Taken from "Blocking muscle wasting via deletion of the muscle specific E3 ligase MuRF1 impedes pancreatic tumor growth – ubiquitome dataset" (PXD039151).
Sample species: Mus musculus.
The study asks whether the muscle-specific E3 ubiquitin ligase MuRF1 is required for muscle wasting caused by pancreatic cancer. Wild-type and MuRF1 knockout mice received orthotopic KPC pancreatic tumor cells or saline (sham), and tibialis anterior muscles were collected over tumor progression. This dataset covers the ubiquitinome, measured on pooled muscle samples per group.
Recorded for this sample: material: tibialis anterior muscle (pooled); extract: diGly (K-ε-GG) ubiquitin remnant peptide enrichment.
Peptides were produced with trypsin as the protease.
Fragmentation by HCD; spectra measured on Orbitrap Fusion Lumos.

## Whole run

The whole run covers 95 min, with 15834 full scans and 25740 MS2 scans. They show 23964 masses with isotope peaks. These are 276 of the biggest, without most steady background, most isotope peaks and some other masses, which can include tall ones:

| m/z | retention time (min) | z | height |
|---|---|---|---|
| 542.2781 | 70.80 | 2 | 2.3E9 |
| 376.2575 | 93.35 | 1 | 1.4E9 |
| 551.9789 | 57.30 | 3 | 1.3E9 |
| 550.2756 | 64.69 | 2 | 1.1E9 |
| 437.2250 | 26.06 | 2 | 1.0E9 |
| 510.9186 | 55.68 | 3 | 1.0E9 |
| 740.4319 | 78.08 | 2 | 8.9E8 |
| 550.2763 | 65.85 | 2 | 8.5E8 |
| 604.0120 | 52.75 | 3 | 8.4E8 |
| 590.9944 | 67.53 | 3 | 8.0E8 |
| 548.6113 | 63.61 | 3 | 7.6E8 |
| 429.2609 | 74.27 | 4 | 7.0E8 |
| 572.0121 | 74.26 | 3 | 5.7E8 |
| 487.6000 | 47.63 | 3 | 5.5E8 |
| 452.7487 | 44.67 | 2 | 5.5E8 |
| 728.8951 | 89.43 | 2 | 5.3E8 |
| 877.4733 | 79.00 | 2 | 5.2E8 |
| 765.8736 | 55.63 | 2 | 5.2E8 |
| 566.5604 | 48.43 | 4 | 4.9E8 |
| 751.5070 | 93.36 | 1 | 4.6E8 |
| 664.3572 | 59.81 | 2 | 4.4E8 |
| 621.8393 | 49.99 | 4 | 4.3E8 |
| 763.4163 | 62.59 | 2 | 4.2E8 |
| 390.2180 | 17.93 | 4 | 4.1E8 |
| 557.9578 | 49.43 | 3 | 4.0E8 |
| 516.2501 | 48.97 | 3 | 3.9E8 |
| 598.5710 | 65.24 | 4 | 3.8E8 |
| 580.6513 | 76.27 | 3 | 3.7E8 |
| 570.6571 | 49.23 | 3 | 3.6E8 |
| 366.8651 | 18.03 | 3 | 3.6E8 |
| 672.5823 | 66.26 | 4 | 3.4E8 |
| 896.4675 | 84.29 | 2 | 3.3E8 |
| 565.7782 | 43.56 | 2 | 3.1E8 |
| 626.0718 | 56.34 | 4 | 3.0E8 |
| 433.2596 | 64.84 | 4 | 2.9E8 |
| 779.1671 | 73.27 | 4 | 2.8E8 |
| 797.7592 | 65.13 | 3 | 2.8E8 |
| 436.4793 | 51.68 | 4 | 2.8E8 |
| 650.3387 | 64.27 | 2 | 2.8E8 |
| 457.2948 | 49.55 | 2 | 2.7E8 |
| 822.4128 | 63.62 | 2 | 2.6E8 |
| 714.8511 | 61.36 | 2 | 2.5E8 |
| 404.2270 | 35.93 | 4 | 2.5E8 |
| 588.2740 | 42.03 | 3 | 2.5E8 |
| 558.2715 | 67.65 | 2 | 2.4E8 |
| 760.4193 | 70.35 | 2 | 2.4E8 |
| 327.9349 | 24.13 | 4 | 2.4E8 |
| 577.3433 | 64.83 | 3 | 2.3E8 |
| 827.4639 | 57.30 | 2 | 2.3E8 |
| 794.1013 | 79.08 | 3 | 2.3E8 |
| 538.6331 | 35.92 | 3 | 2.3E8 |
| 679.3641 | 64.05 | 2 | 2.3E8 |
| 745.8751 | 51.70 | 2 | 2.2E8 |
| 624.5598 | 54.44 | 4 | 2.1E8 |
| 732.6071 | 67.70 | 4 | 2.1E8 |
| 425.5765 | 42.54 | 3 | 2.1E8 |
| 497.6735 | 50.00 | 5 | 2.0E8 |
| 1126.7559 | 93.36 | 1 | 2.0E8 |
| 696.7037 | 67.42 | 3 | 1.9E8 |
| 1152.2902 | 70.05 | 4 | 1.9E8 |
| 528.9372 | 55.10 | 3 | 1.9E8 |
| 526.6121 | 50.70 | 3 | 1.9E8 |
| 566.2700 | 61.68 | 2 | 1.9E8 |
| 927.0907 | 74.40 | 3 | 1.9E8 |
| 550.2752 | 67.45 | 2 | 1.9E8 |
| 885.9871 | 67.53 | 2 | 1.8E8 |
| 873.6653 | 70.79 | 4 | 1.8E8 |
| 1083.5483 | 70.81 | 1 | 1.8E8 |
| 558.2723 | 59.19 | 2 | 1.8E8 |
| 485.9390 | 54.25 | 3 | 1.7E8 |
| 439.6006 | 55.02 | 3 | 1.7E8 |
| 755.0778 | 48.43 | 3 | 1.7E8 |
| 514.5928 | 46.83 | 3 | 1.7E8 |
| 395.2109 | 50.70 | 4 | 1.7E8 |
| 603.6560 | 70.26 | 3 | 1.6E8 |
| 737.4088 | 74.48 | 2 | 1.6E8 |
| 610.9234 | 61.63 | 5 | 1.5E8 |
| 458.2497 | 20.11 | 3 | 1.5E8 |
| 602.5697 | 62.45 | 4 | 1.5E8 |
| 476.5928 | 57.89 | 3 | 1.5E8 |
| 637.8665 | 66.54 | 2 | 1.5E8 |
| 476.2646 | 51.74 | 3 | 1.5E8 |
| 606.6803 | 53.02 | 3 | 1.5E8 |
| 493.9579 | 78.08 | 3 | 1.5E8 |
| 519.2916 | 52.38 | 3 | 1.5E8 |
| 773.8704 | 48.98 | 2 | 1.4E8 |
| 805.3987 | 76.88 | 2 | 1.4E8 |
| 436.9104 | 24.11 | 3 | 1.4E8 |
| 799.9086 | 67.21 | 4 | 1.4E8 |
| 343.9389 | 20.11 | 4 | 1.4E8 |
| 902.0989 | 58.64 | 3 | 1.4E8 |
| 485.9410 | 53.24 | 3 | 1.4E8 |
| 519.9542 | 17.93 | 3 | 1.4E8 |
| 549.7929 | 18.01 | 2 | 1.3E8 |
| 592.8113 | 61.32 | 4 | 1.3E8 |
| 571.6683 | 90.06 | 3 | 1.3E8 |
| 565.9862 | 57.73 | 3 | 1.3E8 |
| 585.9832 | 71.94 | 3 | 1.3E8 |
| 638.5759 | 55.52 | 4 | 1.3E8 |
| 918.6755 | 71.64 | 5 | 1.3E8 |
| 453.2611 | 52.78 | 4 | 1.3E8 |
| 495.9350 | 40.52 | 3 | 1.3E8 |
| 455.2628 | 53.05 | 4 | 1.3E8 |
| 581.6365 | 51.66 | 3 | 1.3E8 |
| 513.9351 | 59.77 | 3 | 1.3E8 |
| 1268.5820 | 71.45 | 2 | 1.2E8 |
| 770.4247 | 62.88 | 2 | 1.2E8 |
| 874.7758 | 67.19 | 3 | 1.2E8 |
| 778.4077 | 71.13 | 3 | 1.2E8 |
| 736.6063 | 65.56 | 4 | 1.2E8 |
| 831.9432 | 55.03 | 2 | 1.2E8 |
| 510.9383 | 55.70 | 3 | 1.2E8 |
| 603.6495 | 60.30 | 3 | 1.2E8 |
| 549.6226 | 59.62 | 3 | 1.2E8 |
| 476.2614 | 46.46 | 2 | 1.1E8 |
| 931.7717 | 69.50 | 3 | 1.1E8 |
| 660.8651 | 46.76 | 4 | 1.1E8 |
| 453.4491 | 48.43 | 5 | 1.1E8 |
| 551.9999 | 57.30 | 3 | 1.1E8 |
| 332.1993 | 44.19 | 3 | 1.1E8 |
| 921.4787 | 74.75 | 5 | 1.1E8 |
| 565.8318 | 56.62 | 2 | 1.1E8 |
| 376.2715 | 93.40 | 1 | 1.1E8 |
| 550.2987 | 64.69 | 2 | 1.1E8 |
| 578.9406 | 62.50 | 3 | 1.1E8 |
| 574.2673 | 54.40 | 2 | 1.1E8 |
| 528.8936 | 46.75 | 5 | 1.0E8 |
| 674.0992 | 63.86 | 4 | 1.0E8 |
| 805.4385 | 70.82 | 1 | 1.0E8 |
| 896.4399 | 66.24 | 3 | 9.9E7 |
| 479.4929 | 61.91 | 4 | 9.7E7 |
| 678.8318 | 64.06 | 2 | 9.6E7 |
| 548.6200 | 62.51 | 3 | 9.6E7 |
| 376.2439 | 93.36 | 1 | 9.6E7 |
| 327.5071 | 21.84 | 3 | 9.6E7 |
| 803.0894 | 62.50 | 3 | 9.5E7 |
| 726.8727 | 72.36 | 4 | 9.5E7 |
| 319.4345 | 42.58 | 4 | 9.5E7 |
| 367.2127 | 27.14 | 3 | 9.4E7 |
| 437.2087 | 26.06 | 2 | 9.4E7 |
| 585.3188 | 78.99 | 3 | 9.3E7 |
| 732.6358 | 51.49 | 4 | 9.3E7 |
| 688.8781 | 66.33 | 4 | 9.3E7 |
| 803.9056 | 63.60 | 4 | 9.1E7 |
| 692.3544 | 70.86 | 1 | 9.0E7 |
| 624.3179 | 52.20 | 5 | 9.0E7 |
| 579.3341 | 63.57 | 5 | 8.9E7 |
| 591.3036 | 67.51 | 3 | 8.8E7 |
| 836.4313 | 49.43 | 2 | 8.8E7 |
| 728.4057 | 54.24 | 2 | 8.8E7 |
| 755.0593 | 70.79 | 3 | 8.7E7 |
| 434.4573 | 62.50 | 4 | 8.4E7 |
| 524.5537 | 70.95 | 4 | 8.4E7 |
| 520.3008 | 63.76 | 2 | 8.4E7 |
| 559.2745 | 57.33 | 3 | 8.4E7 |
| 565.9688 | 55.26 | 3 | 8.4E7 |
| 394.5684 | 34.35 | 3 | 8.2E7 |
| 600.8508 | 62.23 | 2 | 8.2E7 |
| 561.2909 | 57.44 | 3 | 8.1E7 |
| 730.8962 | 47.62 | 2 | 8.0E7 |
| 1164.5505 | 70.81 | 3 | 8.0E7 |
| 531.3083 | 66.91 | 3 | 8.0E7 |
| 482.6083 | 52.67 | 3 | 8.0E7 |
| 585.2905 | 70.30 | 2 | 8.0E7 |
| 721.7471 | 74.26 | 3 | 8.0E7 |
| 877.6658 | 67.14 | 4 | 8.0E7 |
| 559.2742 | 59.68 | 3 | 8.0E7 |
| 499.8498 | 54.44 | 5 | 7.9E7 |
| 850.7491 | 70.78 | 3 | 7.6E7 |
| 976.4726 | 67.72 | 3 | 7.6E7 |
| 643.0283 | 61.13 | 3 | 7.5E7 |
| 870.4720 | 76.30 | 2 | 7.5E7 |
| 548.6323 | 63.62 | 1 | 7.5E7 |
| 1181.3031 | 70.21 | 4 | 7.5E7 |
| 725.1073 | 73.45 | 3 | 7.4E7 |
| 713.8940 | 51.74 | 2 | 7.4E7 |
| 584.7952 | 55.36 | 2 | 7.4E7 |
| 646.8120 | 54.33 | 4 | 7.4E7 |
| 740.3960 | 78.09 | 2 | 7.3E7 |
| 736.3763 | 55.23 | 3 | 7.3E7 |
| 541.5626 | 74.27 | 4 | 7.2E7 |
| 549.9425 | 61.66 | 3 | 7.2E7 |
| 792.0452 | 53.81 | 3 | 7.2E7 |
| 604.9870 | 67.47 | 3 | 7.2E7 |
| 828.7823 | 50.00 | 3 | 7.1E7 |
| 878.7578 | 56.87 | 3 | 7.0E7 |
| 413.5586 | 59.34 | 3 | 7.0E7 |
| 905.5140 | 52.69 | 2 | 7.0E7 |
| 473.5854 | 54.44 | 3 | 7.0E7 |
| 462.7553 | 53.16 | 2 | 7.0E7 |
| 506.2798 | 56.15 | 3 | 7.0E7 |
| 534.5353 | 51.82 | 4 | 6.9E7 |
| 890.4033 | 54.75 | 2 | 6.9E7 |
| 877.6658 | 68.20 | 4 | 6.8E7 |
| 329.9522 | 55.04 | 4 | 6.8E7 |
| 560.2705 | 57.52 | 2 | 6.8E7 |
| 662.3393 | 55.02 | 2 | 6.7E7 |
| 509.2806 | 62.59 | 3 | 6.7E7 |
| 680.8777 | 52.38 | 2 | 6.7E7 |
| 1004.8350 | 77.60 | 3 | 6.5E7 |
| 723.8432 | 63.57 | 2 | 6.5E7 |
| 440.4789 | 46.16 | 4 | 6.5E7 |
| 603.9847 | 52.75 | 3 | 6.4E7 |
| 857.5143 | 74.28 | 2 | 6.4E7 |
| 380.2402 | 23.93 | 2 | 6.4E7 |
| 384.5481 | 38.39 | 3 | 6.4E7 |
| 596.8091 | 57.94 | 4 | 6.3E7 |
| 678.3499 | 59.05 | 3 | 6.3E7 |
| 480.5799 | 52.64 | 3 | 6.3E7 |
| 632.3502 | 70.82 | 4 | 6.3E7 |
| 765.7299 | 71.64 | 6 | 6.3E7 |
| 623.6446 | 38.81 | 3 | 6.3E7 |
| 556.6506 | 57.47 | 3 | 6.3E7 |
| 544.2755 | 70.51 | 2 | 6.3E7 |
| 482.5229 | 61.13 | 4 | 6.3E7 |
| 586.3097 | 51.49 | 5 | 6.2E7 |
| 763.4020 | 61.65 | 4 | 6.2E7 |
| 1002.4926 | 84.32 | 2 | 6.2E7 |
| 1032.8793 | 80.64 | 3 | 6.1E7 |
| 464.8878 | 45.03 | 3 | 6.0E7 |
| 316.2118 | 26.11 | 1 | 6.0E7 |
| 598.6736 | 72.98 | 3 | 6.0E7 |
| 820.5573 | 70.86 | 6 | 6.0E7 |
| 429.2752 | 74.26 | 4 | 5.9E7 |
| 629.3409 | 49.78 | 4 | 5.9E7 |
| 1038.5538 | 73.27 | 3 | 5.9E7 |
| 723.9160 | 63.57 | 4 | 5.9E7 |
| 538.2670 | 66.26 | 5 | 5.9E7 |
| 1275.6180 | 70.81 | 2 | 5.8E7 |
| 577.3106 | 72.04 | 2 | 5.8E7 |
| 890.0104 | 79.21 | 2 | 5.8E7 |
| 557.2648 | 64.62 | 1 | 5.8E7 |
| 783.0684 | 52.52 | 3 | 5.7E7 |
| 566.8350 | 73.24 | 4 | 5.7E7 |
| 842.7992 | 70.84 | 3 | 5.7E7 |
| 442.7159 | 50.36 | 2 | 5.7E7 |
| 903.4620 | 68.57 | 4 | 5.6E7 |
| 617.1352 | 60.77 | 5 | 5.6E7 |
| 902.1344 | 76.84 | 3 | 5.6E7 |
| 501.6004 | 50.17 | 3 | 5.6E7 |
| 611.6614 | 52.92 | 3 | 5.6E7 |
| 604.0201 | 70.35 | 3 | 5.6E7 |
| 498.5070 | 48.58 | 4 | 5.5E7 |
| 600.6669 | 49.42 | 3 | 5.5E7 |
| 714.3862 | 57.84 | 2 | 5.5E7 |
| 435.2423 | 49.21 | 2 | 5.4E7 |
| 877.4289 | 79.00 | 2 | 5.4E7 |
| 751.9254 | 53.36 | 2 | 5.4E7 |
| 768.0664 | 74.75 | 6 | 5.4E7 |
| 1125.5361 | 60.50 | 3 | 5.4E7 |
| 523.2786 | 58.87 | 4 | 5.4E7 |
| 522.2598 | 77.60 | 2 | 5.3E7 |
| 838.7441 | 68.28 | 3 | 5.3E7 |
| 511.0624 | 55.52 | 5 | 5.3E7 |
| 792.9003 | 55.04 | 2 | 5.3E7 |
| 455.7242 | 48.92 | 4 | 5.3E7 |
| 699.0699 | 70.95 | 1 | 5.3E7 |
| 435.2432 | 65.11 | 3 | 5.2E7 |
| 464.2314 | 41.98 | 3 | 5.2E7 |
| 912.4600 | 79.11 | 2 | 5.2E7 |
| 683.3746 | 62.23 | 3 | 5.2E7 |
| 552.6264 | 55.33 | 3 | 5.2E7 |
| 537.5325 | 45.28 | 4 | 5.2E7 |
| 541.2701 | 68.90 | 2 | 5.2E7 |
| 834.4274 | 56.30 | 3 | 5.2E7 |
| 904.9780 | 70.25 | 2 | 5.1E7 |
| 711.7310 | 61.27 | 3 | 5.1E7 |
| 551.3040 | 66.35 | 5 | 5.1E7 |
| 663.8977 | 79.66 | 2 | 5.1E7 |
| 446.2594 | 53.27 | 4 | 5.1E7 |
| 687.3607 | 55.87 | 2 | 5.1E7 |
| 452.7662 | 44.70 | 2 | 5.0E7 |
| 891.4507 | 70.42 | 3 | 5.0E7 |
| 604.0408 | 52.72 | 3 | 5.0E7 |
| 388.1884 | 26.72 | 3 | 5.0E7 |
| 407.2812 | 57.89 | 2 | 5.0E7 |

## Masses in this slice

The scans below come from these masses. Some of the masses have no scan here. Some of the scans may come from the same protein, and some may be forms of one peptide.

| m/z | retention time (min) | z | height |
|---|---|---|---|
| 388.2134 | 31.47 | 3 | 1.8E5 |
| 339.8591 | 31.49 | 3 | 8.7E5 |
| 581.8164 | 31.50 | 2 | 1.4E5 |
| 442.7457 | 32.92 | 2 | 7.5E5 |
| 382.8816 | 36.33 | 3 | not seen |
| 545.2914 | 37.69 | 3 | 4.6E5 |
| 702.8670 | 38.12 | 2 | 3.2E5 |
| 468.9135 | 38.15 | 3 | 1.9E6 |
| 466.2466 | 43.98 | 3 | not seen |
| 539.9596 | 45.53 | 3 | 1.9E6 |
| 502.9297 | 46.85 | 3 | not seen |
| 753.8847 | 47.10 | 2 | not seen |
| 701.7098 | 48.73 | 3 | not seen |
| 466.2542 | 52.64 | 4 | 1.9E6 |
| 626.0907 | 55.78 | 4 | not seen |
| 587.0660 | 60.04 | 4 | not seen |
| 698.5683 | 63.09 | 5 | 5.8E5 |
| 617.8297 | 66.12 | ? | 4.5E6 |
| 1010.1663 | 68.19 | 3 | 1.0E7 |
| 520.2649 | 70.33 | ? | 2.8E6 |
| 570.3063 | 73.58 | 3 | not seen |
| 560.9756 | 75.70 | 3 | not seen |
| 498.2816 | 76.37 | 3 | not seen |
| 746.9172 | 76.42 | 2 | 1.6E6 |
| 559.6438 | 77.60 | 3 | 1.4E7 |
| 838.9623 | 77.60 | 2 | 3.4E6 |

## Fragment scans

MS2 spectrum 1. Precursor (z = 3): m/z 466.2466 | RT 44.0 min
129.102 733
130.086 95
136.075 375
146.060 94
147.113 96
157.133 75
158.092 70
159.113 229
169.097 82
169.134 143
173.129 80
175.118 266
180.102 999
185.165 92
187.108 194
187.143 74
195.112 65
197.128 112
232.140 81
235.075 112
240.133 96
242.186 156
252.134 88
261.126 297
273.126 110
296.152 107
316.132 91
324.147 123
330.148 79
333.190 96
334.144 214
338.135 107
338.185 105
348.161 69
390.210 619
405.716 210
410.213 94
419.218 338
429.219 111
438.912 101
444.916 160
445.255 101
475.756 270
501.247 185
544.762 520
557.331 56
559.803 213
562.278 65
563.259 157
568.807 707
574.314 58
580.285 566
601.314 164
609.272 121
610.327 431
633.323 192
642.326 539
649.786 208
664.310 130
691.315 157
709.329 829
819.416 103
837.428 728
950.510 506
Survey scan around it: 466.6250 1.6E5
Sequences that fit:
- IM[Oxidation]SVIKEW[Trp->Kynurenin]GTGR (prob. 90%)
Peaks accounted for:
  158.09 y1-NH3
  159.11 int. SV-CO
  169.10 int. SV-H2O
  175.12 y1
  187.11 int. SV
  197.13 b2-CH4SO
  232.14 y2
  235.08 int. M[Oxidation]S
  242.19 int. IK
  261.13 b2
  316.13 int. M[Oxidation]SV-H2O
  330.15 b3-H2O
  333.19 y3
  334.14 int. M[Oxidation]SV
  348.16 b3
  390.21 y4
  410.21 y7-H2O²⁺
  419.22 y7²⁺
  429.22 b4-H2O
  444.92 prec-CH4SO³⁺
  475.76 y8²⁺
  559.80 y10-H2O²⁺
  562.28 y5-H2O
  563.26 y5-NH3
  568.81 y10²⁺
  580.29 y5
  610.33 y11-CH4SO²⁺
  633.32 y11-H2O²⁺
  642.33 y11²⁺
  691.32 y6-H2O
  709.33 y6
  819.42 y7-H2O
  837.43 y7
  950.51 y8

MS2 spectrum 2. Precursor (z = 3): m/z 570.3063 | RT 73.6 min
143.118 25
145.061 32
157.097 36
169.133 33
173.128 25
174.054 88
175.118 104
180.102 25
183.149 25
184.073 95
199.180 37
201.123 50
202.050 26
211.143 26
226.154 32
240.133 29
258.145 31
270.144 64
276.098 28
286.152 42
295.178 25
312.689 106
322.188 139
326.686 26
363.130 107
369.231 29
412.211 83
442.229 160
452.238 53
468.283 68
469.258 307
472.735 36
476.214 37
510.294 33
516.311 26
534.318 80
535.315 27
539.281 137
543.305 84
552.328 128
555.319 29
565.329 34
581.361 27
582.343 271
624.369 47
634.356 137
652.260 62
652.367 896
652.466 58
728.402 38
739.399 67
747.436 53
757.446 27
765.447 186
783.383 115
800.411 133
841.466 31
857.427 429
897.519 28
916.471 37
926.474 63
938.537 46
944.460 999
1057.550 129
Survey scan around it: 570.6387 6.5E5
Sequences that fit:
- SPKEPLISGW[Dioxidation]LFFR (prob. 90%)
Peaks accounted for:
  145.06 int. SG
  157.10 b3²⁺
  173.13 int. IS-CO
  175.12 y1
  183.15 int. PL-CO
  201.12 int. IS
  211.14 int. PL
  226.15 int. PK
  240.13 int. KE-H2O
  258.15 int. KE
  270.14 b5²⁺
  276.10 int. GW[Dioxidation]
  295.18 b3-H2O
  322.19 y2
  326.69 b6²⁺
  363.13 int. SGW[Dioxidation]
  442.23 b4
  468.28 int. KEPL
  469.26 y3
  472.74 y7²⁺
  476.21 int. ISGW[Dioxidation]
  539.28 b5
  582.34 y4
  624.37 a6
  652.37 b6
  747.44 b7-H2O
  765.45 b7
  783.38 y5-NH3
  800.41 y5
  857.43 y6
  944.46 y7
  1057.55 y8

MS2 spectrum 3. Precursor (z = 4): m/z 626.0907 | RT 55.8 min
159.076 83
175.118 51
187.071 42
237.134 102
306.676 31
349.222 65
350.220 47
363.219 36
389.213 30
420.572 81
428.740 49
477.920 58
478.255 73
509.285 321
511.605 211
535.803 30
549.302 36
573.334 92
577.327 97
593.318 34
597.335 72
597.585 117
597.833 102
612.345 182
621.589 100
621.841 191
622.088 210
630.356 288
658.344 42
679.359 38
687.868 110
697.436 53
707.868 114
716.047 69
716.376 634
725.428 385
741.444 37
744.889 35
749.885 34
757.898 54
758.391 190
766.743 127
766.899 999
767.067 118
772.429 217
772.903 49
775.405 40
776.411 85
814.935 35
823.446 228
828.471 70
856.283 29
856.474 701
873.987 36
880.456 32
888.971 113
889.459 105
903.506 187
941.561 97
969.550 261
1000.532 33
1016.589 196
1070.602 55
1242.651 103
Sequences that fit:
- DAGIRVIMITGDNKGTAIAIC[Carbamidomethyl]RR (prob. 99%)
Peaks accounted for:
  159.08 a2
  175.12 y1
  187.07 b2
  306.68 b6²⁺
  363.22 b7²⁺
  420.57 y11³⁺
  428.74 b8²⁺
  477.92 y13³⁺
  478.26 y13³⁺ iso1
  509.29 y9²⁺
  511.61 y14³⁺
  535.80 b10²⁺
  549.30 y15³⁺
  573.33 y10²⁺
  597.34 y22⁴⁺
  597.59 y22⁴⁺ iso1
  597.83 y22⁴⁺ iso2
  612.35 b6
  621.59 prec-H2O⁴⁺
  621.84 prec-H2O⁴⁺ iso1
  622.09 prec-H2O⁴⁺ iso2
  630.36 y11²⁺
  658.34 y5-NH3
  679.36 y12-NH3²⁺
  687.87 y12²⁺
  697.44 a7
  707.87 y13-NH3²⁺
  716.38 y13²⁺
  725.43 b7
  757.90 y14-H2O²⁺
  758.39 y14-NH3²⁺
  766.90 y14²⁺
  772.43 y21³⁺
  776.41 b22³⁺
  814.94 y15-NH3²⁺
  823.45 y15²⁺
  828.47 a8
  856.47 b8
  880.46 y16-NH3²⁺
  888.97 y16²⁺
  941.56 a9
  969.55 b9
  1000.53 y9-NH3
  1070.60 b10
  1242.65 b12

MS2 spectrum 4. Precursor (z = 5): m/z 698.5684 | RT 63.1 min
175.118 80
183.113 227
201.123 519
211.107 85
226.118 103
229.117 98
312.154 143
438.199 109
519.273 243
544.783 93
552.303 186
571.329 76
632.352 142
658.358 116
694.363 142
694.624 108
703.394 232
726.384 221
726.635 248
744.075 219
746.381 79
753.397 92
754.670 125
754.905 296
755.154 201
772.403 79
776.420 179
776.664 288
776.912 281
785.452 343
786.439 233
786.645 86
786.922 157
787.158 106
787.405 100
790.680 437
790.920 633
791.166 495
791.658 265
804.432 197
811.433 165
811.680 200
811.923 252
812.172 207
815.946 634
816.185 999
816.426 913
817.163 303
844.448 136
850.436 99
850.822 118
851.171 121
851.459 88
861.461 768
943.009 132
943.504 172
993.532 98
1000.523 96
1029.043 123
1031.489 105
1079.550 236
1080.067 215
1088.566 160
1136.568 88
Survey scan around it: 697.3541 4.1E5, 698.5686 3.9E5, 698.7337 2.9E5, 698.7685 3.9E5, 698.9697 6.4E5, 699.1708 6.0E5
Sequences that fit:
- EVTGSIQLC[Carbamidomethyl]RDAGIRVIMITGDNKGTAIAIC[Carbamidomethyl]R (prob. 90%)
Peaks accounted for:
  175.12 y1
  201.12 a2
  211.11 b2-H2O
  229.12 b2
  312.15 b3-H2O
  519.27 y4
  552.30 y10²⁺
  632.35 y5
  703.39 y6
  744.08 y21³⁺
  786.44 y7-H2O
  787.41 y7-NH3
  804.43 y7
  861.46 y8
  1000.52 b18²⁺

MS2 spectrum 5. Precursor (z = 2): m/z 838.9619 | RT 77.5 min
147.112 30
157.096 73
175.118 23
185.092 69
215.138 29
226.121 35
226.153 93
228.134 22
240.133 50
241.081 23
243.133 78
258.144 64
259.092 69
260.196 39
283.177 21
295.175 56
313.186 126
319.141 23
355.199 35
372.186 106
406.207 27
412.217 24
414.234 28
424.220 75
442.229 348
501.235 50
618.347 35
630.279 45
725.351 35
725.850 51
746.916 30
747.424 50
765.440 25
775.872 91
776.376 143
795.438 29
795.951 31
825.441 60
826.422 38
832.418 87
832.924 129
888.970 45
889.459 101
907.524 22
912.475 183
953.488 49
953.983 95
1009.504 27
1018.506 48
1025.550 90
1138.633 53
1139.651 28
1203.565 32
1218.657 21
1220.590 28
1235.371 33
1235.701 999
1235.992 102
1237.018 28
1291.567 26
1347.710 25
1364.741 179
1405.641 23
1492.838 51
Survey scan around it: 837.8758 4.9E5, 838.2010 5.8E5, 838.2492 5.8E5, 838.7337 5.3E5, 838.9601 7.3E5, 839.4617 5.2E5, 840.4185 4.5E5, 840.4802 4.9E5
Against scan 2, the neutral mass is about 31.99 Da lighter. The peaks in common include that scan's b4, b7 and y1. Moved by the same mass: scan 2's y6 to 825.44, y7 to 912.48, y8 to 1025.55.
Sequences that fit:
- SPKEPLISGWLFFR (prob. 99%)
Peaks accounted for:
  157.10 a2
  175.12 y1
  185.09 b2
  226.15 int. PK
  240.13 int. KE-H2O
  258.14 int. KE
  295.18 b3-H2O
  313.19 b3
  355.20 int. PKE
  414.23 a4
  424.22 b4-H2O
  442.23 b4
  618.35 y10²⁺
  746.92 y12²⁺
  747.42 y12²⁺ iso1
  765.44 b7
  795.44 y13²⁺
  825.44 y6
  912.48 y7
  1025.55 y8
  1138.63 y9
  1218.66 y10-NH3
  1235.70 y10
  1347.71 y11-NH3
  1364.74 y11
  1492.84 y12

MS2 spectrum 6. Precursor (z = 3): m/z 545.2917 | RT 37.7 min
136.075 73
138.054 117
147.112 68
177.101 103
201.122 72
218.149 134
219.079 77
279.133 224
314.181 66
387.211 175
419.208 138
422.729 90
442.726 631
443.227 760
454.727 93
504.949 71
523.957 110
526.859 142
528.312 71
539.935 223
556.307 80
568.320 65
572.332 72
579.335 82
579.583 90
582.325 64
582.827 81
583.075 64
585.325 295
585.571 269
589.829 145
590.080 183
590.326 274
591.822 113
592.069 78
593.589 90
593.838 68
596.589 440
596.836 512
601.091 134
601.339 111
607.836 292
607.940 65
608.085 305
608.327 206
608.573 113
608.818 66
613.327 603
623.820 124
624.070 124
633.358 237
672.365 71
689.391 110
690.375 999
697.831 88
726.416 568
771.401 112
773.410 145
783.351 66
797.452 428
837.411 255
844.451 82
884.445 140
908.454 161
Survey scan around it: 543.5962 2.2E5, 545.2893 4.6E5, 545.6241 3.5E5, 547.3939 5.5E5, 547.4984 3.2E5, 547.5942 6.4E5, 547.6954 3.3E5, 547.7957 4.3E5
Sequences that fit:
- K[GG]AEIGIAM[Oxidation]GSGTAVAK (prob. 99%)
Peaks accounted for:
  147.11 y1
  201.12 y2-NH3
  218.15 y2
  219.08 int. AM[Oxidation]
  314.18 b2
  387.21 y9-CH4SO²⁺
  419.21 y9²⁺
  422.73 y10-CH4SO²⁺
  443.23 b3
  454.73 y10²⁺
  523.96 prec-CH4SO³⁺
  528.31 y6-H2O
  556.31 b4
  613.33 b5
  623.82 b12²⁺
  633.36 y7
  672.37 y8-H2O
  690.38 y8
  726.42 b6
  773.41 y9-CH4SO
  797.45 b7
  837.41 y9
  844.45 y10-CH4SO
  908.45 y10

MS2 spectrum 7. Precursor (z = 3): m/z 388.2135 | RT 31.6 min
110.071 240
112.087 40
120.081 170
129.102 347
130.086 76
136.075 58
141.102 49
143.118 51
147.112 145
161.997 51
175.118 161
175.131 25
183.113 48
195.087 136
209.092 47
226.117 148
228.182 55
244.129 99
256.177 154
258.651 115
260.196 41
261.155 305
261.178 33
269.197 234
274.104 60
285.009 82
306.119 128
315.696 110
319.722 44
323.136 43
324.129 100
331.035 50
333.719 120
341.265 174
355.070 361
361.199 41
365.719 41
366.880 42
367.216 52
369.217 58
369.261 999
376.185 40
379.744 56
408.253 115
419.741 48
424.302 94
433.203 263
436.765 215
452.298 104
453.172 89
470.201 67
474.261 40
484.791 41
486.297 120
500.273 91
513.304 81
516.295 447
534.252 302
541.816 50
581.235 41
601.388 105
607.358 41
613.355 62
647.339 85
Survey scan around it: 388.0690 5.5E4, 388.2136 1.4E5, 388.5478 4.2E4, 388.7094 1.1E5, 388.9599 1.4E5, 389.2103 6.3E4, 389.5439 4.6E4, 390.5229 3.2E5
Sequences that fit:
- RVIM[Oxidation]ITGDNK (prob. 99%)
Peaks accounted for:
  112.09 Imm-R-NH3
  120.08 b2-NH3²⁺
  129.10 y1-H2O
  130.09 y1-NH3
  147.11 y1
  228.18 a2
  244.13 y2-NH3
  256.18 b2
  258.65 b4²⁺
  261.16 y2
  274.10 int. TGD
  341.27 a3
  365.72 b6²⁺
  366.88 prec-CH4SO³⁺
  367.22 prec-CH4SO³⁺ iso1
  369.26 b3
  376.19 y3
  433.20 y4
  452.30 b4-CH4SO
  516.30 b4
  534.25 y5
  647.34 y6

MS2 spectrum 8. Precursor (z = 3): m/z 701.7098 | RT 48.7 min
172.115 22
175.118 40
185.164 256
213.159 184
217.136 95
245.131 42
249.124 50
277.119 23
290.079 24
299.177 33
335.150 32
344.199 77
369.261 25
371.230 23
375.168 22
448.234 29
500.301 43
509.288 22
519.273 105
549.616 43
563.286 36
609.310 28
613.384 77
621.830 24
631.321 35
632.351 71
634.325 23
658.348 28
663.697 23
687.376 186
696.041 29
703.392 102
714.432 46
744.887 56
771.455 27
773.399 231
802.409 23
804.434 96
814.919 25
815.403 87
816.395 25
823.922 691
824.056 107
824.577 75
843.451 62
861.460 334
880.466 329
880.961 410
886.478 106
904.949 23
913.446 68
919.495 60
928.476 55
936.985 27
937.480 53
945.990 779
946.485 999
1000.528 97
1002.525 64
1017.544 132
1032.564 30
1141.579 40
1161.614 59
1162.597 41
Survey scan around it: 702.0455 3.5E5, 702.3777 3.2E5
Sequences that fit:
- VIMITGDNK[GG]GTAIAIC[Carbamidomethyl]RR (prob. 99%)
Peaks accounted for:
  175.12 y1
  185.16 a2
  213.16 b2
  217.14 int. IM-CO
  245.13 int. IM
  344.20 b3
  509.29 y9²⁺
  563.29 b10-H2O²⁺
  687.38 y11²⁺
  696.04 prec-NH3³⁺
  744.89 y12²⁺
  773.40 y13²⁺
  814.92 y14-H2O²⁺
  815.40 y14-NH3²⁺
  823.92 y14²⁺
  880.47 y15²⁺
  880.96 y15²⁺ iso1
  936.99 y16-H2O²⁺
  937.48 y16-NH3²⁺
  945.99 y16²⁺
  946.49 y16²⁺ iso1
  1000.53 y9-NH3
  1002.53 y17²⁺

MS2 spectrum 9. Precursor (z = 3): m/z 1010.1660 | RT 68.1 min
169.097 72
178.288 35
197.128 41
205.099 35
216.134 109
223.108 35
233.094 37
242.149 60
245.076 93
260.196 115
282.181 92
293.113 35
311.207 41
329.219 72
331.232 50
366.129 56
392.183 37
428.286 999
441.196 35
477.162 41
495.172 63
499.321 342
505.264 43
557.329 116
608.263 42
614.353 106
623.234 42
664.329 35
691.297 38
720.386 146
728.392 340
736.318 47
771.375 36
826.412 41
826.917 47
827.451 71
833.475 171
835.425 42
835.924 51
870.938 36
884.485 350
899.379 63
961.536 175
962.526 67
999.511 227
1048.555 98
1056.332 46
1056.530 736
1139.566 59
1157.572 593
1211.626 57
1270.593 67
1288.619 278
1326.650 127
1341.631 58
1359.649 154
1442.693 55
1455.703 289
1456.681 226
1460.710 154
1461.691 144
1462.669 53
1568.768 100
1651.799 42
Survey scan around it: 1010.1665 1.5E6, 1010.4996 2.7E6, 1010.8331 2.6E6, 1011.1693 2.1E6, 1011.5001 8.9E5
Sequences that fit:
- SKIVEYLQSYDEITAMTGDGVNDAPALK (prob. 99%)
Peaks accounted for:
  169.10 int. AP
  205.10 int. MT-CO
  216.13 b2
  233.09 int. MT
  242.15 int. LQ
  245.08 int. DE
  260.20 y2
  282.18 int. PAL
  293.11 int. EY
  311.21 b3-H2O
  329.22 b3
  331.23 y3
  366.13 int. SYD
  392.18 int. VEY
  428.29 b4
  495.17 int. SYDE
  499.32 y5
  505.26 int. IVEY
  557.33 b5
  614.35 y6
  720.39 b6
  728.39 y7
  826.41 b14-H2O²⁺
  826.92 b14-NH3²⁺
  827.45 y8
  833.48 b7
  835.43 b14²⁺
  835.92 b14²⁺ iso1
  870.94 b15²⁺
  884.49 y9
  961.54 b8
  999.51 y10
  1048.56 b9
  1056.53 y11
  1139.57 y12-H2O
  1157.57 y12
  1211.63 b10
  1270.59 y13-H2O
  1288.62 y13
  1326.65 b11
  1341.63 y14-H2O
  1359.65 y14
  1442.69 y15-H2O
  1455.70 b12
  1460.71 y15
  1568.77 b13
  1651.80 b14-H2O

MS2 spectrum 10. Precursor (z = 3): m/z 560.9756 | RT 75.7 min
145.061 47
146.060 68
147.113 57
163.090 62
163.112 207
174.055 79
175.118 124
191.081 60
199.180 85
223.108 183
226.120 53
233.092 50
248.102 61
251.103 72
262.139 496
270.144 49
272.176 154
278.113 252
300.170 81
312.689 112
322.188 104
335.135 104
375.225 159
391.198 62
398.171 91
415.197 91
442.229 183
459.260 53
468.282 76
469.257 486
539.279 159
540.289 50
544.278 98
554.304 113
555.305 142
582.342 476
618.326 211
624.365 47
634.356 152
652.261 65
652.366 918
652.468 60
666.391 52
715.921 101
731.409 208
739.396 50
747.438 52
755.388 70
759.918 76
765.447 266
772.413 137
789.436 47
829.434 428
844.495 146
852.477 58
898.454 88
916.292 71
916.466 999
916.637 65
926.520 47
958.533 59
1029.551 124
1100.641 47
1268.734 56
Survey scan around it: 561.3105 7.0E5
Against scan 5, the neutral mass is about 4.00 Da heavier. Shared peaks include scan 5's b4, b7 and y1. Shifted by that mass: that scan's y6 to 829.43, y7 to 916.47, y8 to 1029.55.
Sequences that fit:
- SPKEPLISGW[Trp->Kynurenin]LFFR (prob. 90%)
Peaks accounted for:
  145.06 int. SG
  175.12 y1
  248.10 int. GW[Trp->Kynurenin]
  270.14 b5²⁺
  322.19 y2
  335.14 int. SGW[Trp->Kynurenin]
  442.23 b4
  468.28 int. KEPL
  469.26 y3
  539.28 b5
  555.31 prec-NH3³⁺
  582.34 y4
  634.36 b6-H2O
  652.37 b6
  747.44 b7-H2O
  755.39 y5-NH3
  765.45 b7
  772.41 y5
  829.43 y6
  852.48 b8
  898.45 y7-H2O
  916.47 y7
  1029.55 y8

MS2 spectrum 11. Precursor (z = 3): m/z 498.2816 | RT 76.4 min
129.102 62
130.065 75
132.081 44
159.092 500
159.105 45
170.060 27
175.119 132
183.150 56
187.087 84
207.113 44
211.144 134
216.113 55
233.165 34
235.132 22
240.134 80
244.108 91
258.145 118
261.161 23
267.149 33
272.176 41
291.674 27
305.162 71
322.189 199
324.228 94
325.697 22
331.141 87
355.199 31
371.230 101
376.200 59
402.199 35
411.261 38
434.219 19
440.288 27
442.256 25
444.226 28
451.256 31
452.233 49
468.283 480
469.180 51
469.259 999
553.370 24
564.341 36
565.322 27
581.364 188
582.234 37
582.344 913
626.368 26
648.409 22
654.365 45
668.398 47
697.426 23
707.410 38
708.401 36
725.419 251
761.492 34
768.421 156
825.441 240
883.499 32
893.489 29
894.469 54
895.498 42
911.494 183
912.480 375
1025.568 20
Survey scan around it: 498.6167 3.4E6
Compared with scan 5, the neutral mass is about 184.09 Da lighter. Shared peaks include scan 5's y1, y6, y7 and y8. Moved by the same mass: scan 5's b4 to 258.15 (b2 here), b7 to 581.36 (b5 here).
Sequences that fit:
- KEPLISGWLFFR (prob. 99%)
Peaks accounted for:
  159.09 Imm-W
  175.12 y1
  183.15 int. PL-CO
  211.14 int. PL
  216.11 int. GW-CO
  233.17 int. LF-CO
  235.13 y3²⁺
  240.13 b2-H2O
  244.11 int. GW
  258.15 b2
  261.16 int. LF
  291.67 y4²⁺
  305.16 y2-NH3
  322.19 y2
  324.23 int. PLI
  325.70 b6-H2O²⁺
  331.14 int. SGW
  355.20 b3
  371.23 int. LISG
  376.20 y5-NH3²⁺
  411.26 int. PLIS
  440.29 a4
  444.23 int. ISGW
  451.26 b4-NH3
  452.23 y3-NH3
  468.28 b4
  469.26 y3
  553.37 a5
  564.34 b5-NH3
  565.32 y4-NH3
  581.36 b5
  582.34 y4
  654.37 int. PLISGW
  668.40 b6
  697.43 a7
  707.41 b7-H2O
  708.40 b7-NH3
  725.42 b7
  768.42 y5
  825.44 y6
  893.49 b8-H2O
  894.47 b8-NH3
  911.49 b8
  912.48 y7
  1025.57 y8

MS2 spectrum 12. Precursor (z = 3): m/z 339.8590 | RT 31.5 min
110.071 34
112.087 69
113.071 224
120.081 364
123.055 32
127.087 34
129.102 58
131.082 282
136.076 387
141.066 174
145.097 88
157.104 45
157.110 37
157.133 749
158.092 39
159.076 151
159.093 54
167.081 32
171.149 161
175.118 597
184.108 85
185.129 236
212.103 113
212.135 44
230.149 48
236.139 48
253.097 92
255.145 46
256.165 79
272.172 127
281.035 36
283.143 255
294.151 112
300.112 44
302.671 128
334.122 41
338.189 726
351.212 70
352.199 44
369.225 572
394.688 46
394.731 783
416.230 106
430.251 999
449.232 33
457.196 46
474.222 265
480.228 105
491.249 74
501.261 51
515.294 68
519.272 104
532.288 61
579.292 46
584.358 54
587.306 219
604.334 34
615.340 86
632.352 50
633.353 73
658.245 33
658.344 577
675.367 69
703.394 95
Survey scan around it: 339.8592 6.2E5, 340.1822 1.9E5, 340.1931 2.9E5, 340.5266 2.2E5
Sequences that fit:
- GTAIAIC[Carbamidomethyl]RR (prob. 99%)
Peaks accounted for:
  112.09 Imm-R-NH3
  131.08 a2
  141.07 b2-H2O
  157.13 int. AI-CO
  158.09 y1-NH3
  159.08 b2
  175.12 y1
  185.13 int. AI
  212.10 b3-H2O
  256.17 int. AIA
  302.67 y4²⁺
  338.19 y5²⁺
  394.73 y6²⁺
  430.25 y7²⁺
  474.22 y3-NH3
  491.25 y3
  501.26 int. AIC[Carbamidomethyl]R
  587.31 y4-NH3
  604.33 y4
  658.34 y5-NH3
  675.37 y5

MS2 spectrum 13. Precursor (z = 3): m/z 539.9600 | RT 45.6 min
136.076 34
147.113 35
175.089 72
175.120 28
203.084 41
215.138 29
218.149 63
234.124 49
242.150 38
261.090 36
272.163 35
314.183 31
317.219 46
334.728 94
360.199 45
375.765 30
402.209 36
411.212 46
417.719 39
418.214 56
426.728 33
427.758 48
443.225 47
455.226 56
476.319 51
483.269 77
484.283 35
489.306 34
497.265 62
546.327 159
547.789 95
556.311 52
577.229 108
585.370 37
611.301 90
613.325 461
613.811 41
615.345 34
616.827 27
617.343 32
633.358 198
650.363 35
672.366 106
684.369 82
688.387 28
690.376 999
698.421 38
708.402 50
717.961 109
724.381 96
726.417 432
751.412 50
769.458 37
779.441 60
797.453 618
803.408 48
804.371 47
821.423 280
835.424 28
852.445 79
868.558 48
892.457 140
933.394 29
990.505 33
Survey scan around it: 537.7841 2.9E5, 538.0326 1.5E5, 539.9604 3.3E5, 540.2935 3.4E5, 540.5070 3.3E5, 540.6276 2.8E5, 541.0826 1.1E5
Relative to scan 6, this peptide measures about 16.00 Da lighter. Recurring here: that scan's b4, b5, b6, b7, y1, y2, y7 and y8. Moved by the same mass, divided by the ion's charge: scan 6's y9 to 821.42, y9²⁺ to 411.21, y10 to 892.46.
Sequences that fit:
- K[GG]AEIGIAMGSGTAVAK (prob. 99%)
Peaks accounted for:
  147.11 y1
  175.09 int. AM-CO
  203.08 int. AM
  218.15 y2
  242.15 int. GIA
  272.16 int. TAV
  314.18 b2
  317.22 y3
  402.21 y9-H2O²⁺
  411.21 y9²⁺
  443.23 b3
  489.31 y5
  546.33 y6
  556.31 b4
  613.33 b5
  615.35 y7-H2O
  633.36 y7
  672.37 y8-H2O
  690.38 y8
  698.42 a6
  708.40 b6-H2O
  726.42 b6
  769.46 a7
  779.44 b7-H2O
  797.45 b7
  803.41 y9-H2O
  821.42 y9
  892.46 y10
Further peaks fit a co-eluting peptide: KM[Oxidation]EGDLNEMEIQLNHANR (4+, m/z 540.26): y1 175.12, y3 360.20, b5 577.23, y5 611.30, y6 724.38, y7 852.45, b8 933.39

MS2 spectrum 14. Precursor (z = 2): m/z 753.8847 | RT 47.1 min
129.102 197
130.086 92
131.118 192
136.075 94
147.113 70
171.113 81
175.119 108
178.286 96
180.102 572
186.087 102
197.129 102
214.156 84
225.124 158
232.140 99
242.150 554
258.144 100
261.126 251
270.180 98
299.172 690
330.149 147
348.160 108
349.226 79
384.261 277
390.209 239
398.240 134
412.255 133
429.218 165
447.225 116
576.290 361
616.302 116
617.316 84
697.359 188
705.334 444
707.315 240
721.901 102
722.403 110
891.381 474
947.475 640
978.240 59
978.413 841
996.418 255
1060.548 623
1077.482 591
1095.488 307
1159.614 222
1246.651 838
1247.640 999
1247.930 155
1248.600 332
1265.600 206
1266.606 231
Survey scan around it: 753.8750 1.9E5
Compared with scan 1, this peptide measures about 110.04 Da heavier. Shared peaks include that scan's b2, b3, y1, y2 and y4. Shifted by that mass, divided by the ion's charge: scan 1's y7 to 947.48, y8 to 1060.55, y11²⁺ to 697.36.
Sequences that fit:
- IM[Oxidation]SVIK[GG]EWGTGR (prob. 90%)
Peaks accounted for:
  175.12 y1
  197.13 b2-CH4SO
  232.14 y2
  261.13 b2
  330.15 b3-H2O
  348.16 b3
  390.21 y4
  429.22 b4-H2O
  447.23 b4
  576.29 y5
  697.36 y11²⁺
  705.33 y6
  947.48 y7
  1060.55 y8
  1159.61 y9
  1246.65 y10

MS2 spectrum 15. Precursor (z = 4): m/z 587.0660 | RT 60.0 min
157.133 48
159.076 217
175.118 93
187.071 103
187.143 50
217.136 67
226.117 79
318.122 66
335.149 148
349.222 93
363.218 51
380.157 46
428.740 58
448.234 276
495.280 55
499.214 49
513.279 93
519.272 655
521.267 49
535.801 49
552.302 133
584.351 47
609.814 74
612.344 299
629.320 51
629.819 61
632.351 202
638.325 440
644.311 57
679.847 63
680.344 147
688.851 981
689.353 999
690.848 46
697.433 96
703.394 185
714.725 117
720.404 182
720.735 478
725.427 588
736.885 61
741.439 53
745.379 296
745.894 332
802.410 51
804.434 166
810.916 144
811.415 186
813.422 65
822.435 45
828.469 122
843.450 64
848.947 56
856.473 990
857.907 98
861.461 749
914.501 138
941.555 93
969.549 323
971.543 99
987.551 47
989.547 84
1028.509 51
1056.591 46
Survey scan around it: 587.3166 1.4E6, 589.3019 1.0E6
Relative to scan 3, the neutral mass is about 156.10 Da lighter. Shared peaks include that scan's b6, b7, b7²⁺, b8, b8²⁺, b9, b10²⁺ and y1. Moved by the same mass, divided by the ion's charge: scan 3's y10²⁺ to 495.28 (y9²⁺ here), y11²⁺ to 552.30 (y10²⁺ here), y12²⁺ to 609.81 (y11²⁺ here), y13²⁺ to 638.33 (y12²⁺ here), y14²⁺ to 688.85 (y13²⁺ here).
Sequences that fit:
- DAGIRVIMITGDNKGTAIAIC[Carbamidomethyl]R (prob. 99%)
Peaks accounted for:
  159.08 a2
  175.12 y1
  187.07 b2
  318.12 y2-NH3
  335.15 y2
  363.22 b7²⁺
  428.74 b8²⁺
  448.23 y3
  495.28 y9²⁺
  513.28 b5
  519.27 y4
  535.80 b10²⁺
  552.30 y10²⁺
  584.35 a6
  609.81 y11²⁺
  612.34 b6
  629.32 y12-H2O²⁺
  629.82 y12-NH3²⁺
  632.35 y5
  638.33 y12²⁺
  679.85 y13-H2O²⁺
  680.34 y13-NH3²⁺
  688.85 y13²⁺
  689.35 y13²⁺ iso1
  697.43 a7
  703.39 y6
  720.40 y20³⁺
  725.43 b7
  736.89 y14-NH3²⁺
  745.38 y14²⁺
  802.41 y15-NH3²⁺
  804.43 y7
  810.92 y15²⁺
  811.42 y15²⁺ iso1
  813.42 b16-NH3²⁺
  828.47 a8
  843.45 y8-H2O
  848.95 b17-NH3²⁺
  856.47 b8
  861.46 y8
  941.56 a9
  969.55 b9
  971.54 y9-H2O
  989.55 y9

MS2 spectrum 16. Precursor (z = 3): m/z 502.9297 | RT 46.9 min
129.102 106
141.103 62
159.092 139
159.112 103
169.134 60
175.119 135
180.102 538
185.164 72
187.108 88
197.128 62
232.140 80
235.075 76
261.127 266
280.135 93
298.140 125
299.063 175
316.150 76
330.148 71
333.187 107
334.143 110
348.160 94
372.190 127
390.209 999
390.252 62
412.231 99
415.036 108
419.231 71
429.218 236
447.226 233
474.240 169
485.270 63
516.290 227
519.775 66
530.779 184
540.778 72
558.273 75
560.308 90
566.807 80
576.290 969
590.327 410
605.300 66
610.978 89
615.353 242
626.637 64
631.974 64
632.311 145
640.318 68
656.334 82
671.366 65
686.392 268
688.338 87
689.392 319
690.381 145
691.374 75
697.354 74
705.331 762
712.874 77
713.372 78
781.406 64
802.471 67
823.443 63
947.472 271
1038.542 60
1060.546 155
Same neutral mass as scan 14, in a different charge state and at about the same time. Recurring here: scan 14's y1, y2, y4, y5, y6, y7, y8 and y11²⁺.
Sequences that fit:
- IM[Oxidation]SVIK[GG]EWGTGR (prob. 99%)
Peaks accounted for:
  159.09 Imm-W
  159.11 int. SV-CO
  175.12 y1
  187.11 int. SV
  197.13 b2-CH4SO
  232.14 y2
  235.08 int. M[Oxidation]S
  261.13 b2
  280.14 y5-NH3²⁺
  330.15 b3-H2O
  333.19 y3
  334.14 int. M[Oxidation]SV
  348.16 b3
  372.19 int. K[GG]E
  390.21 y4
  419.23 a4
  429.22 b4-H2O
  447.23 b4
  474.24 y7²⁺
  485.27 int. IK[GG]E
  530.78 y8²⁺
  558.27 y5-H2O
  560.31 b5
  576.29 y5
  688.34 y11-H2O²⁺
  697.35 y11²⁺
  705.33 y6
  947.47 y7
  1060.55 y8

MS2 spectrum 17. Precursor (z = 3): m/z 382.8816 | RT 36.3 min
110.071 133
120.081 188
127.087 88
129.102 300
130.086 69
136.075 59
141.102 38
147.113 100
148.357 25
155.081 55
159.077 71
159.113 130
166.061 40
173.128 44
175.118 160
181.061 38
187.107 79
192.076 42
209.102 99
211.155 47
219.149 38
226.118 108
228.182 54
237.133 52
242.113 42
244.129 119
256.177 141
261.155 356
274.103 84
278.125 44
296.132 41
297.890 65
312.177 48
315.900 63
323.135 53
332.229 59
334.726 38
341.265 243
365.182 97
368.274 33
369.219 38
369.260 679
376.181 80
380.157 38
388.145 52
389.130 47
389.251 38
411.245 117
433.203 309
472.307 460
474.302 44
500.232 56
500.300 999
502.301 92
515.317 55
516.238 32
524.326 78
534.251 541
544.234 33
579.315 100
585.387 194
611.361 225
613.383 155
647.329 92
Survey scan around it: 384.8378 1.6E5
Against scan 7, the neutral mass is about 16.00 Da lighter. Recurring here: that scan's b2, b3, y1, y2, y3, y4, y5 and y6. Moved by the same mass: that scan's b4 to 500.30.
Sequences that fit:
- RVIMITGDNK (prob. 99%)
Peaks accounted for:
  120.08 b2-NH3²⁺
  129.10 y1-H2O
  130.09 y1-NH3
  147.11 y1
  159.08 int. TG
  228.18 a2
  244.13 y2-NH3
  256.18 b2
  261.16 y2
  274.10 int. TGD
  341.27 a3
  369.26 b3
  376.18 y3
  388.15 int. TGDN
  433.20 y4
  472.31 a4
  500.30 b4
  516.24 y5-H2O
  534.25 y5
  585.39 a5
  613.38 b5
  647.33 y6

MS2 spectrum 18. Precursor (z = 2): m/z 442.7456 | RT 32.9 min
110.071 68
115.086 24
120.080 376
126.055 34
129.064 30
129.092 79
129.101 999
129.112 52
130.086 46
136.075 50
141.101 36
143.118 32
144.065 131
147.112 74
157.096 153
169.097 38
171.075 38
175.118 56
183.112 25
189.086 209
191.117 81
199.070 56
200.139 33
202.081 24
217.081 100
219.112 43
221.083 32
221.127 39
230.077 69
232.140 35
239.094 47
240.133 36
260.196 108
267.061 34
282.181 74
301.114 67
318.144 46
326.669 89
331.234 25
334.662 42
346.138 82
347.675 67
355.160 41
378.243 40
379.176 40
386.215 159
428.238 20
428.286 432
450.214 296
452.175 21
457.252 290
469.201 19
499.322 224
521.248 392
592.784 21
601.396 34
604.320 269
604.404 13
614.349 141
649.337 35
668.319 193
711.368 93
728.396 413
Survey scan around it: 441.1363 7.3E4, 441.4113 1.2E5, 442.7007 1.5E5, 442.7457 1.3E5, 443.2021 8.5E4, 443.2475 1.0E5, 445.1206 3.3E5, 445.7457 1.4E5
Against scan 9, this peptide measures about 2144.00 Da lighter. The peaks in common include that scan's y2, y3, y5, y6 and y7.
Sequences that fit:
- GVNDAPALK (prob. 99%)
Peaks accounted for:
  129.10 a2
  130.09 y1-NH3
  147.11 y1
  157.10 b2
  240.13 int. APA
  260.20 y2
  282.18 int. PAL
  301.11 int. NDA
  331.23 y3
  355.16 int. DAPA
  428.29 y4
  499.32 y5
  614.35 y6
  711.37 y7-NH3
  728.40 y7

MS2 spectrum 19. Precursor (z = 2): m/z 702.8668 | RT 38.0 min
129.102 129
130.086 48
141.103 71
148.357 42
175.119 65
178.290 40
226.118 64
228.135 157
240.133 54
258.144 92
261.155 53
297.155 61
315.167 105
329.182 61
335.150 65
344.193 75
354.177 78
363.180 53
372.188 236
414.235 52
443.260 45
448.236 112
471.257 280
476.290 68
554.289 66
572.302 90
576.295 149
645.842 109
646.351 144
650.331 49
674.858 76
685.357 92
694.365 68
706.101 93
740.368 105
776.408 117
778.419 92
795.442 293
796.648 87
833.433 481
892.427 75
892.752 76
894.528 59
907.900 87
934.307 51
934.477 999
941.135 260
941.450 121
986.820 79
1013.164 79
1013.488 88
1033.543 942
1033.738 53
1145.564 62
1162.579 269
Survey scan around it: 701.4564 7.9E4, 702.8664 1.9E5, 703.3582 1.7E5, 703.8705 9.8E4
Sequences that fit:
- K[GG]EVTGSIQLC[Carbamidomethyl]R (prob. 99%)
Peaks accounted for:
  175.12 y1
  240.13 int. VTG-H2O
  258.14 int. VTG
  315.17 b5²⁺
  329.18 int. SIQ
  335.15 y2
  344.19 a2
  354.18 b2-H2O
  372.19 b2
  443.26 a3
  448.24 y3
  471.26 b3
  554.29 b4-H2O
  572.30 b4
  576.30 y4
  776.41 y6
  833.43 y7
  934.48 y8
  1033.54 y9
  1145.56 y10-NH3
  1162.58 y10

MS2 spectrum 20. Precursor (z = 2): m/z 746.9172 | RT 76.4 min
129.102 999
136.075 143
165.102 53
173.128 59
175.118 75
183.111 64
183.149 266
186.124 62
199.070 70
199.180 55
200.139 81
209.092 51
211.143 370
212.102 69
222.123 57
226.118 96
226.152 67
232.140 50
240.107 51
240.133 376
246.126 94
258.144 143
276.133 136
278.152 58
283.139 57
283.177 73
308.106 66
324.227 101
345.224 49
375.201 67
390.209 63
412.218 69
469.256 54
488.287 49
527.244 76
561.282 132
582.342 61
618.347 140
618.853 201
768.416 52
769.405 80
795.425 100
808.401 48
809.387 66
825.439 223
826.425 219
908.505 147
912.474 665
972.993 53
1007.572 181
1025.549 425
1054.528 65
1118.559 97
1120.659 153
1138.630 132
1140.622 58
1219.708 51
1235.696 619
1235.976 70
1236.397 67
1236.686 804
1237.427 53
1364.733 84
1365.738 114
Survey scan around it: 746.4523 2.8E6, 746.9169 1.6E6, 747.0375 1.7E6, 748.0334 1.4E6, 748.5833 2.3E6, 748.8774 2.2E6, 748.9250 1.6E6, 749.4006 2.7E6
Same neutral mass as scan 11, in a different charge state and at about the same time. Recurring here: scan 11's b2, y1, y3, y4, y5, y6, y7 and y8.
Sequences that fit:
- KEPLISGWLFFR (prob. 99%)
Peaks accounted for:
  175.12 y1
  240.13 b2-H2O
  258.14 b2
  324.23 int. PLI
  469.26 y3
  582.34 y4
  618.35 y10²⁺
  618.85 y10²⁺ iso1
  768.42 y5
  808.40 y6-NH3
  825.44 y6
  912.47 y7
  1025.55 y8
  1138.63 y9
  1235.70 y10
  1364.73 y11
  1365.74 y11 iso1

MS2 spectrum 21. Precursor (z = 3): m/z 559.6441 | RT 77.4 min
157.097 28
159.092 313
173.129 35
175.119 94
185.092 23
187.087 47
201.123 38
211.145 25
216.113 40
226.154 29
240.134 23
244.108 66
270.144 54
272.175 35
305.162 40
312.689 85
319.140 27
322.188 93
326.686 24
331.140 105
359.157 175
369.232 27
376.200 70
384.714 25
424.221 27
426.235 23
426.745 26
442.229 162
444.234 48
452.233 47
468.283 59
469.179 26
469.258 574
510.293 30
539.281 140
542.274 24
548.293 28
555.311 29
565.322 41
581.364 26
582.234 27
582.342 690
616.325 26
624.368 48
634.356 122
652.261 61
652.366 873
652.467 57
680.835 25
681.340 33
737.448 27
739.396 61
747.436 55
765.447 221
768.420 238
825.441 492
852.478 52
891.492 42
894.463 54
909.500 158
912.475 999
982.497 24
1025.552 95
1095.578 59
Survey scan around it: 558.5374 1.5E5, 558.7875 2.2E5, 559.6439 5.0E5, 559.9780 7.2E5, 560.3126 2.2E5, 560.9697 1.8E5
The same neutral mass as scan 5, at another charge and at about the same time. Recurring here: that scan's b2, b4, b7, y1, y6, y7 and y8.
Sequences that fit:
- SPKEPLISGWLFFR (prob. 99%)
Peaks accounted for:
  157.10 b3²⁺
  159.09 Imm-W
  173.13 int. IS-CO
  175.12 y1
  185.09 b2
  201.12 int. IS
  211.15 int. PL
  216.11 int. GW-CO
  226.15 int. PK
  244.11 int. GW
  270.14 b5²⁺
  305.16 y2-NH3
  322.19 y2
  326.69 b6²⁺
  331.14 int. SGW
  376.20 y5-NH3²⁺
  384.71 y5²⁺
  424.22 b4-H2O
  426.75 b8²⁺
  442.23 b4
  452.23 y3-NH3
  468.28 int. KEPL
  469.26 y3
  539.28 b5
  548.29 b10²⁺
  582.34 y4
  624.37 a6
  634.36 b6-H2O
  652.37 b6
  747.44 b7-H2O
  765.45 b7
  768.42 y5
  825.44 y6
  852.48 b8
  891.49 b9-H2O
  894.46 y7-H2O
  909.50 b9
  912.48 y7
  1025.55 y8
  1095.58 b10

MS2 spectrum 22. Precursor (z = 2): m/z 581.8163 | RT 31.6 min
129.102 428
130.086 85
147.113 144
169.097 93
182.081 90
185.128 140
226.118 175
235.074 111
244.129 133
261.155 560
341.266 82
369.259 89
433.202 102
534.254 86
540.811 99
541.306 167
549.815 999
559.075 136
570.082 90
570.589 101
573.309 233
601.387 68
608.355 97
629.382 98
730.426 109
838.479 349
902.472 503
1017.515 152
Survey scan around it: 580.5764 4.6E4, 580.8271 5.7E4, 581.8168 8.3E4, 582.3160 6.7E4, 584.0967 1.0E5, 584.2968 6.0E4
The same neutral mass as scan 7, in a different charge state and at about the same time. The peaks in common include that scan's b3, y1, y2, y4 and y5.
Sequences that fit:
- RVIM[Oxidation]ITGDNK (prob. 99%)
Peaks accounted for:
  129.10 y1-H2O
  130.09 y1-NH3
  147.11 y1
  244.13 y2-NH3
  261.16 y2
  341.27 a3
  369.26 b3
  433.20 y4
  534.25 y5
  549.82 prec-CH4SO²⁺
  573.31 prec-NH3²⁺
  601.39 a5
  629.38 b5
  730.43 b6
  838.48 b8-CH4SO
  902.47 b8

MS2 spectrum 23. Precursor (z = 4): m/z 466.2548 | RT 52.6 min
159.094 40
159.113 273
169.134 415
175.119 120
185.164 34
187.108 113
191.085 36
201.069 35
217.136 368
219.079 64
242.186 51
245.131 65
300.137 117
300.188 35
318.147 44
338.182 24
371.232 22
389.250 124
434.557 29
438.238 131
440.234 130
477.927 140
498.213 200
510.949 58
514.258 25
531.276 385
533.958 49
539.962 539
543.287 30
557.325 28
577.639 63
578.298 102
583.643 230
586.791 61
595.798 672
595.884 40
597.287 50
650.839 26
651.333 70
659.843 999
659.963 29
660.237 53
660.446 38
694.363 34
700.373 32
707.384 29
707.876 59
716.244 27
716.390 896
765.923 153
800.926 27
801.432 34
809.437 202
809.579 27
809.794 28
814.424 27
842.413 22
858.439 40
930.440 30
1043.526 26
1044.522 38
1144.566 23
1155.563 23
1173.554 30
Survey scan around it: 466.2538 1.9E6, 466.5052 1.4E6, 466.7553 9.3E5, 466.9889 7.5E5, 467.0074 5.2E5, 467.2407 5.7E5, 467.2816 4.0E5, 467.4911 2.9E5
Sequences that fit:
- IMSVIKEWGTGRDTLR (prob. 99%)
Peaks accounted for:
  159.09 Imm-W
  159.11 int. SV-CO
  175.12 y1
  187.11 int. SV
  191.09 int. MS-CO
  201.07 int. MS-H2O
  217.14 a2
  219.08 int. MS
  242.19 int. IK
  245.13 b2
  300.14 int. MSV-H2O
  318.15 int. MSV
  389.25 y3
  438.24 y8²⁺
  440.23 y11³⁺
  477.93 y12³⁺
  510.95 y13³⁺
  531.28 y9²⁺
  539.96 y14³⁺
  583.64 y15³⁺
  586.79 y10-H2O²⁺
  595.80 y10²⁺
  650.84 y11-H2O²⁺
  651.33 y11-NH3²⁺
  659.84 y11²⁺
  700.37 y6-NH3
  707.38 y12-H2O²⁺
  707.88 y12-NH3²⁺
  716.39 y12²⁺
  765.92 y13²⁺
  800.93 y14-NH3²⁺
  801.43 y14-NH3²⁺ iso1
  809.44 y14²⁺
  858.44 y8-NH3
  1043.53 y9-H2O
  1044.52 y9-NH3
  1173.55 y10-NH3

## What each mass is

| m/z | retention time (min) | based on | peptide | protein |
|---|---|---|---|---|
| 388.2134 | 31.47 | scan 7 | RVIM[Oxidation]ITGDNK | Atp2a1 (or a close relative) |
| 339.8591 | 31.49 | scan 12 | GTAIAIC[Carbamidomethyl]RR | Atp2a1 |
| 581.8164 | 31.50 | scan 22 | RVIM[Oxidation]ITGDNK | Atp2a1 (or a close relative) |
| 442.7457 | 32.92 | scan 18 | GVNDAPALK | Atp2a1 (or a close relative) |
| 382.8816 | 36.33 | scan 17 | RVIMITGDNK | Atp2a1 (or a close relative) |
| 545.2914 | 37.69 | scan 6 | K[GG]AEIGIAM[Oxidation]GSGTAVAK | Atp2a1 (or a close relative) |
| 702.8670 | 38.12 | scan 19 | K[GG]EVTGSIQLC[Carbamidomethyl]R | Atp2a1 |
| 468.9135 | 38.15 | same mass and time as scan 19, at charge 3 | K[GG]EVTGSIQLC[Carbamidomethyl]R | Atp2a1 |
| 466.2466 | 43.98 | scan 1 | IM[Oxidation]SVIKEW[Trp->Kynurenin]GTGR | Atp2a1 |
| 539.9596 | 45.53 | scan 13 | K[GG]AEIGIAMGSGTAVAK | Atp2a1 (or a close relative) |
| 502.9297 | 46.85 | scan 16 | IM[Oxidation]SVIK[GG]EWGTGR | Atp2a1 |
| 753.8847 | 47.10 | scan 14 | IM[Oxidation]SVIK[GG]EWGTGR | Atp2a1 |
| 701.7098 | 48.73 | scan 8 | VIMITGDNK[GG]GTAIAIC[Carbamidomethyl]RR | Atp2a1 |
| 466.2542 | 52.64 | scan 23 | IMSVIKEWGTGRDTLR | Atp2a1 |
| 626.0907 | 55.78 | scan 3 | DAGIRVIMITGDNKGTAIAIC[Carbamidomethyl]RR | Atp2a1 |
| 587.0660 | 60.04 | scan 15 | DAGIRVIMITGDNKGTAIAIC[Carbamidomethyl]R | Atp2a1 |
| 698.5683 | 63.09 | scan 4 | EVTGSIQLC[Carbamidomethyl]RDAGIRVIMITGDNKGTAIAIC[Carbamidomethyl]R | Atp2a1 |
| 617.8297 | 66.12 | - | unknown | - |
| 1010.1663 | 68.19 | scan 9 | SKIVEYLQSYDEITAMTGDGVNDAPALK | Atp2a1 |
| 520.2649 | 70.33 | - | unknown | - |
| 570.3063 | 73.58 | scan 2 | SPKEPLISGW[Dioxidation]LFFR | Atp2a1 |
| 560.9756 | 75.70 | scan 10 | SPKEPLISGW[Trp->Kynurenin]LFFR | Atp2a1 |
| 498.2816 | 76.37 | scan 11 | KEPLISGWLFFR | Atp2a1 (or a close relative) |
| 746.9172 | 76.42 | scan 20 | KEPLISGWLFFR | Atp2a1 (or a close relative) |
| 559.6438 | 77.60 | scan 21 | SPKEPLISGWLFFR | Atp2a1 |
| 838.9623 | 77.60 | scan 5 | SPKEPLISGWLFFR | Atp2a1 |

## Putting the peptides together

- Scans 1, 2, 3, 4, 5, 6, 7, 8, 9, 10, 11, 12, 13, 14, 15, 16, 17, 18, 19, 20, 21, 22 and 23: 14 peptides of Sarcoplasmic/endoplasmic reticulum calcium ATPase 1 (Atp2a1, Q8R429). These scans cover residues 545-560, 605-638, 685-728 and 823-836 of its 994 residues. 4 of the peptides could also come from a close relative.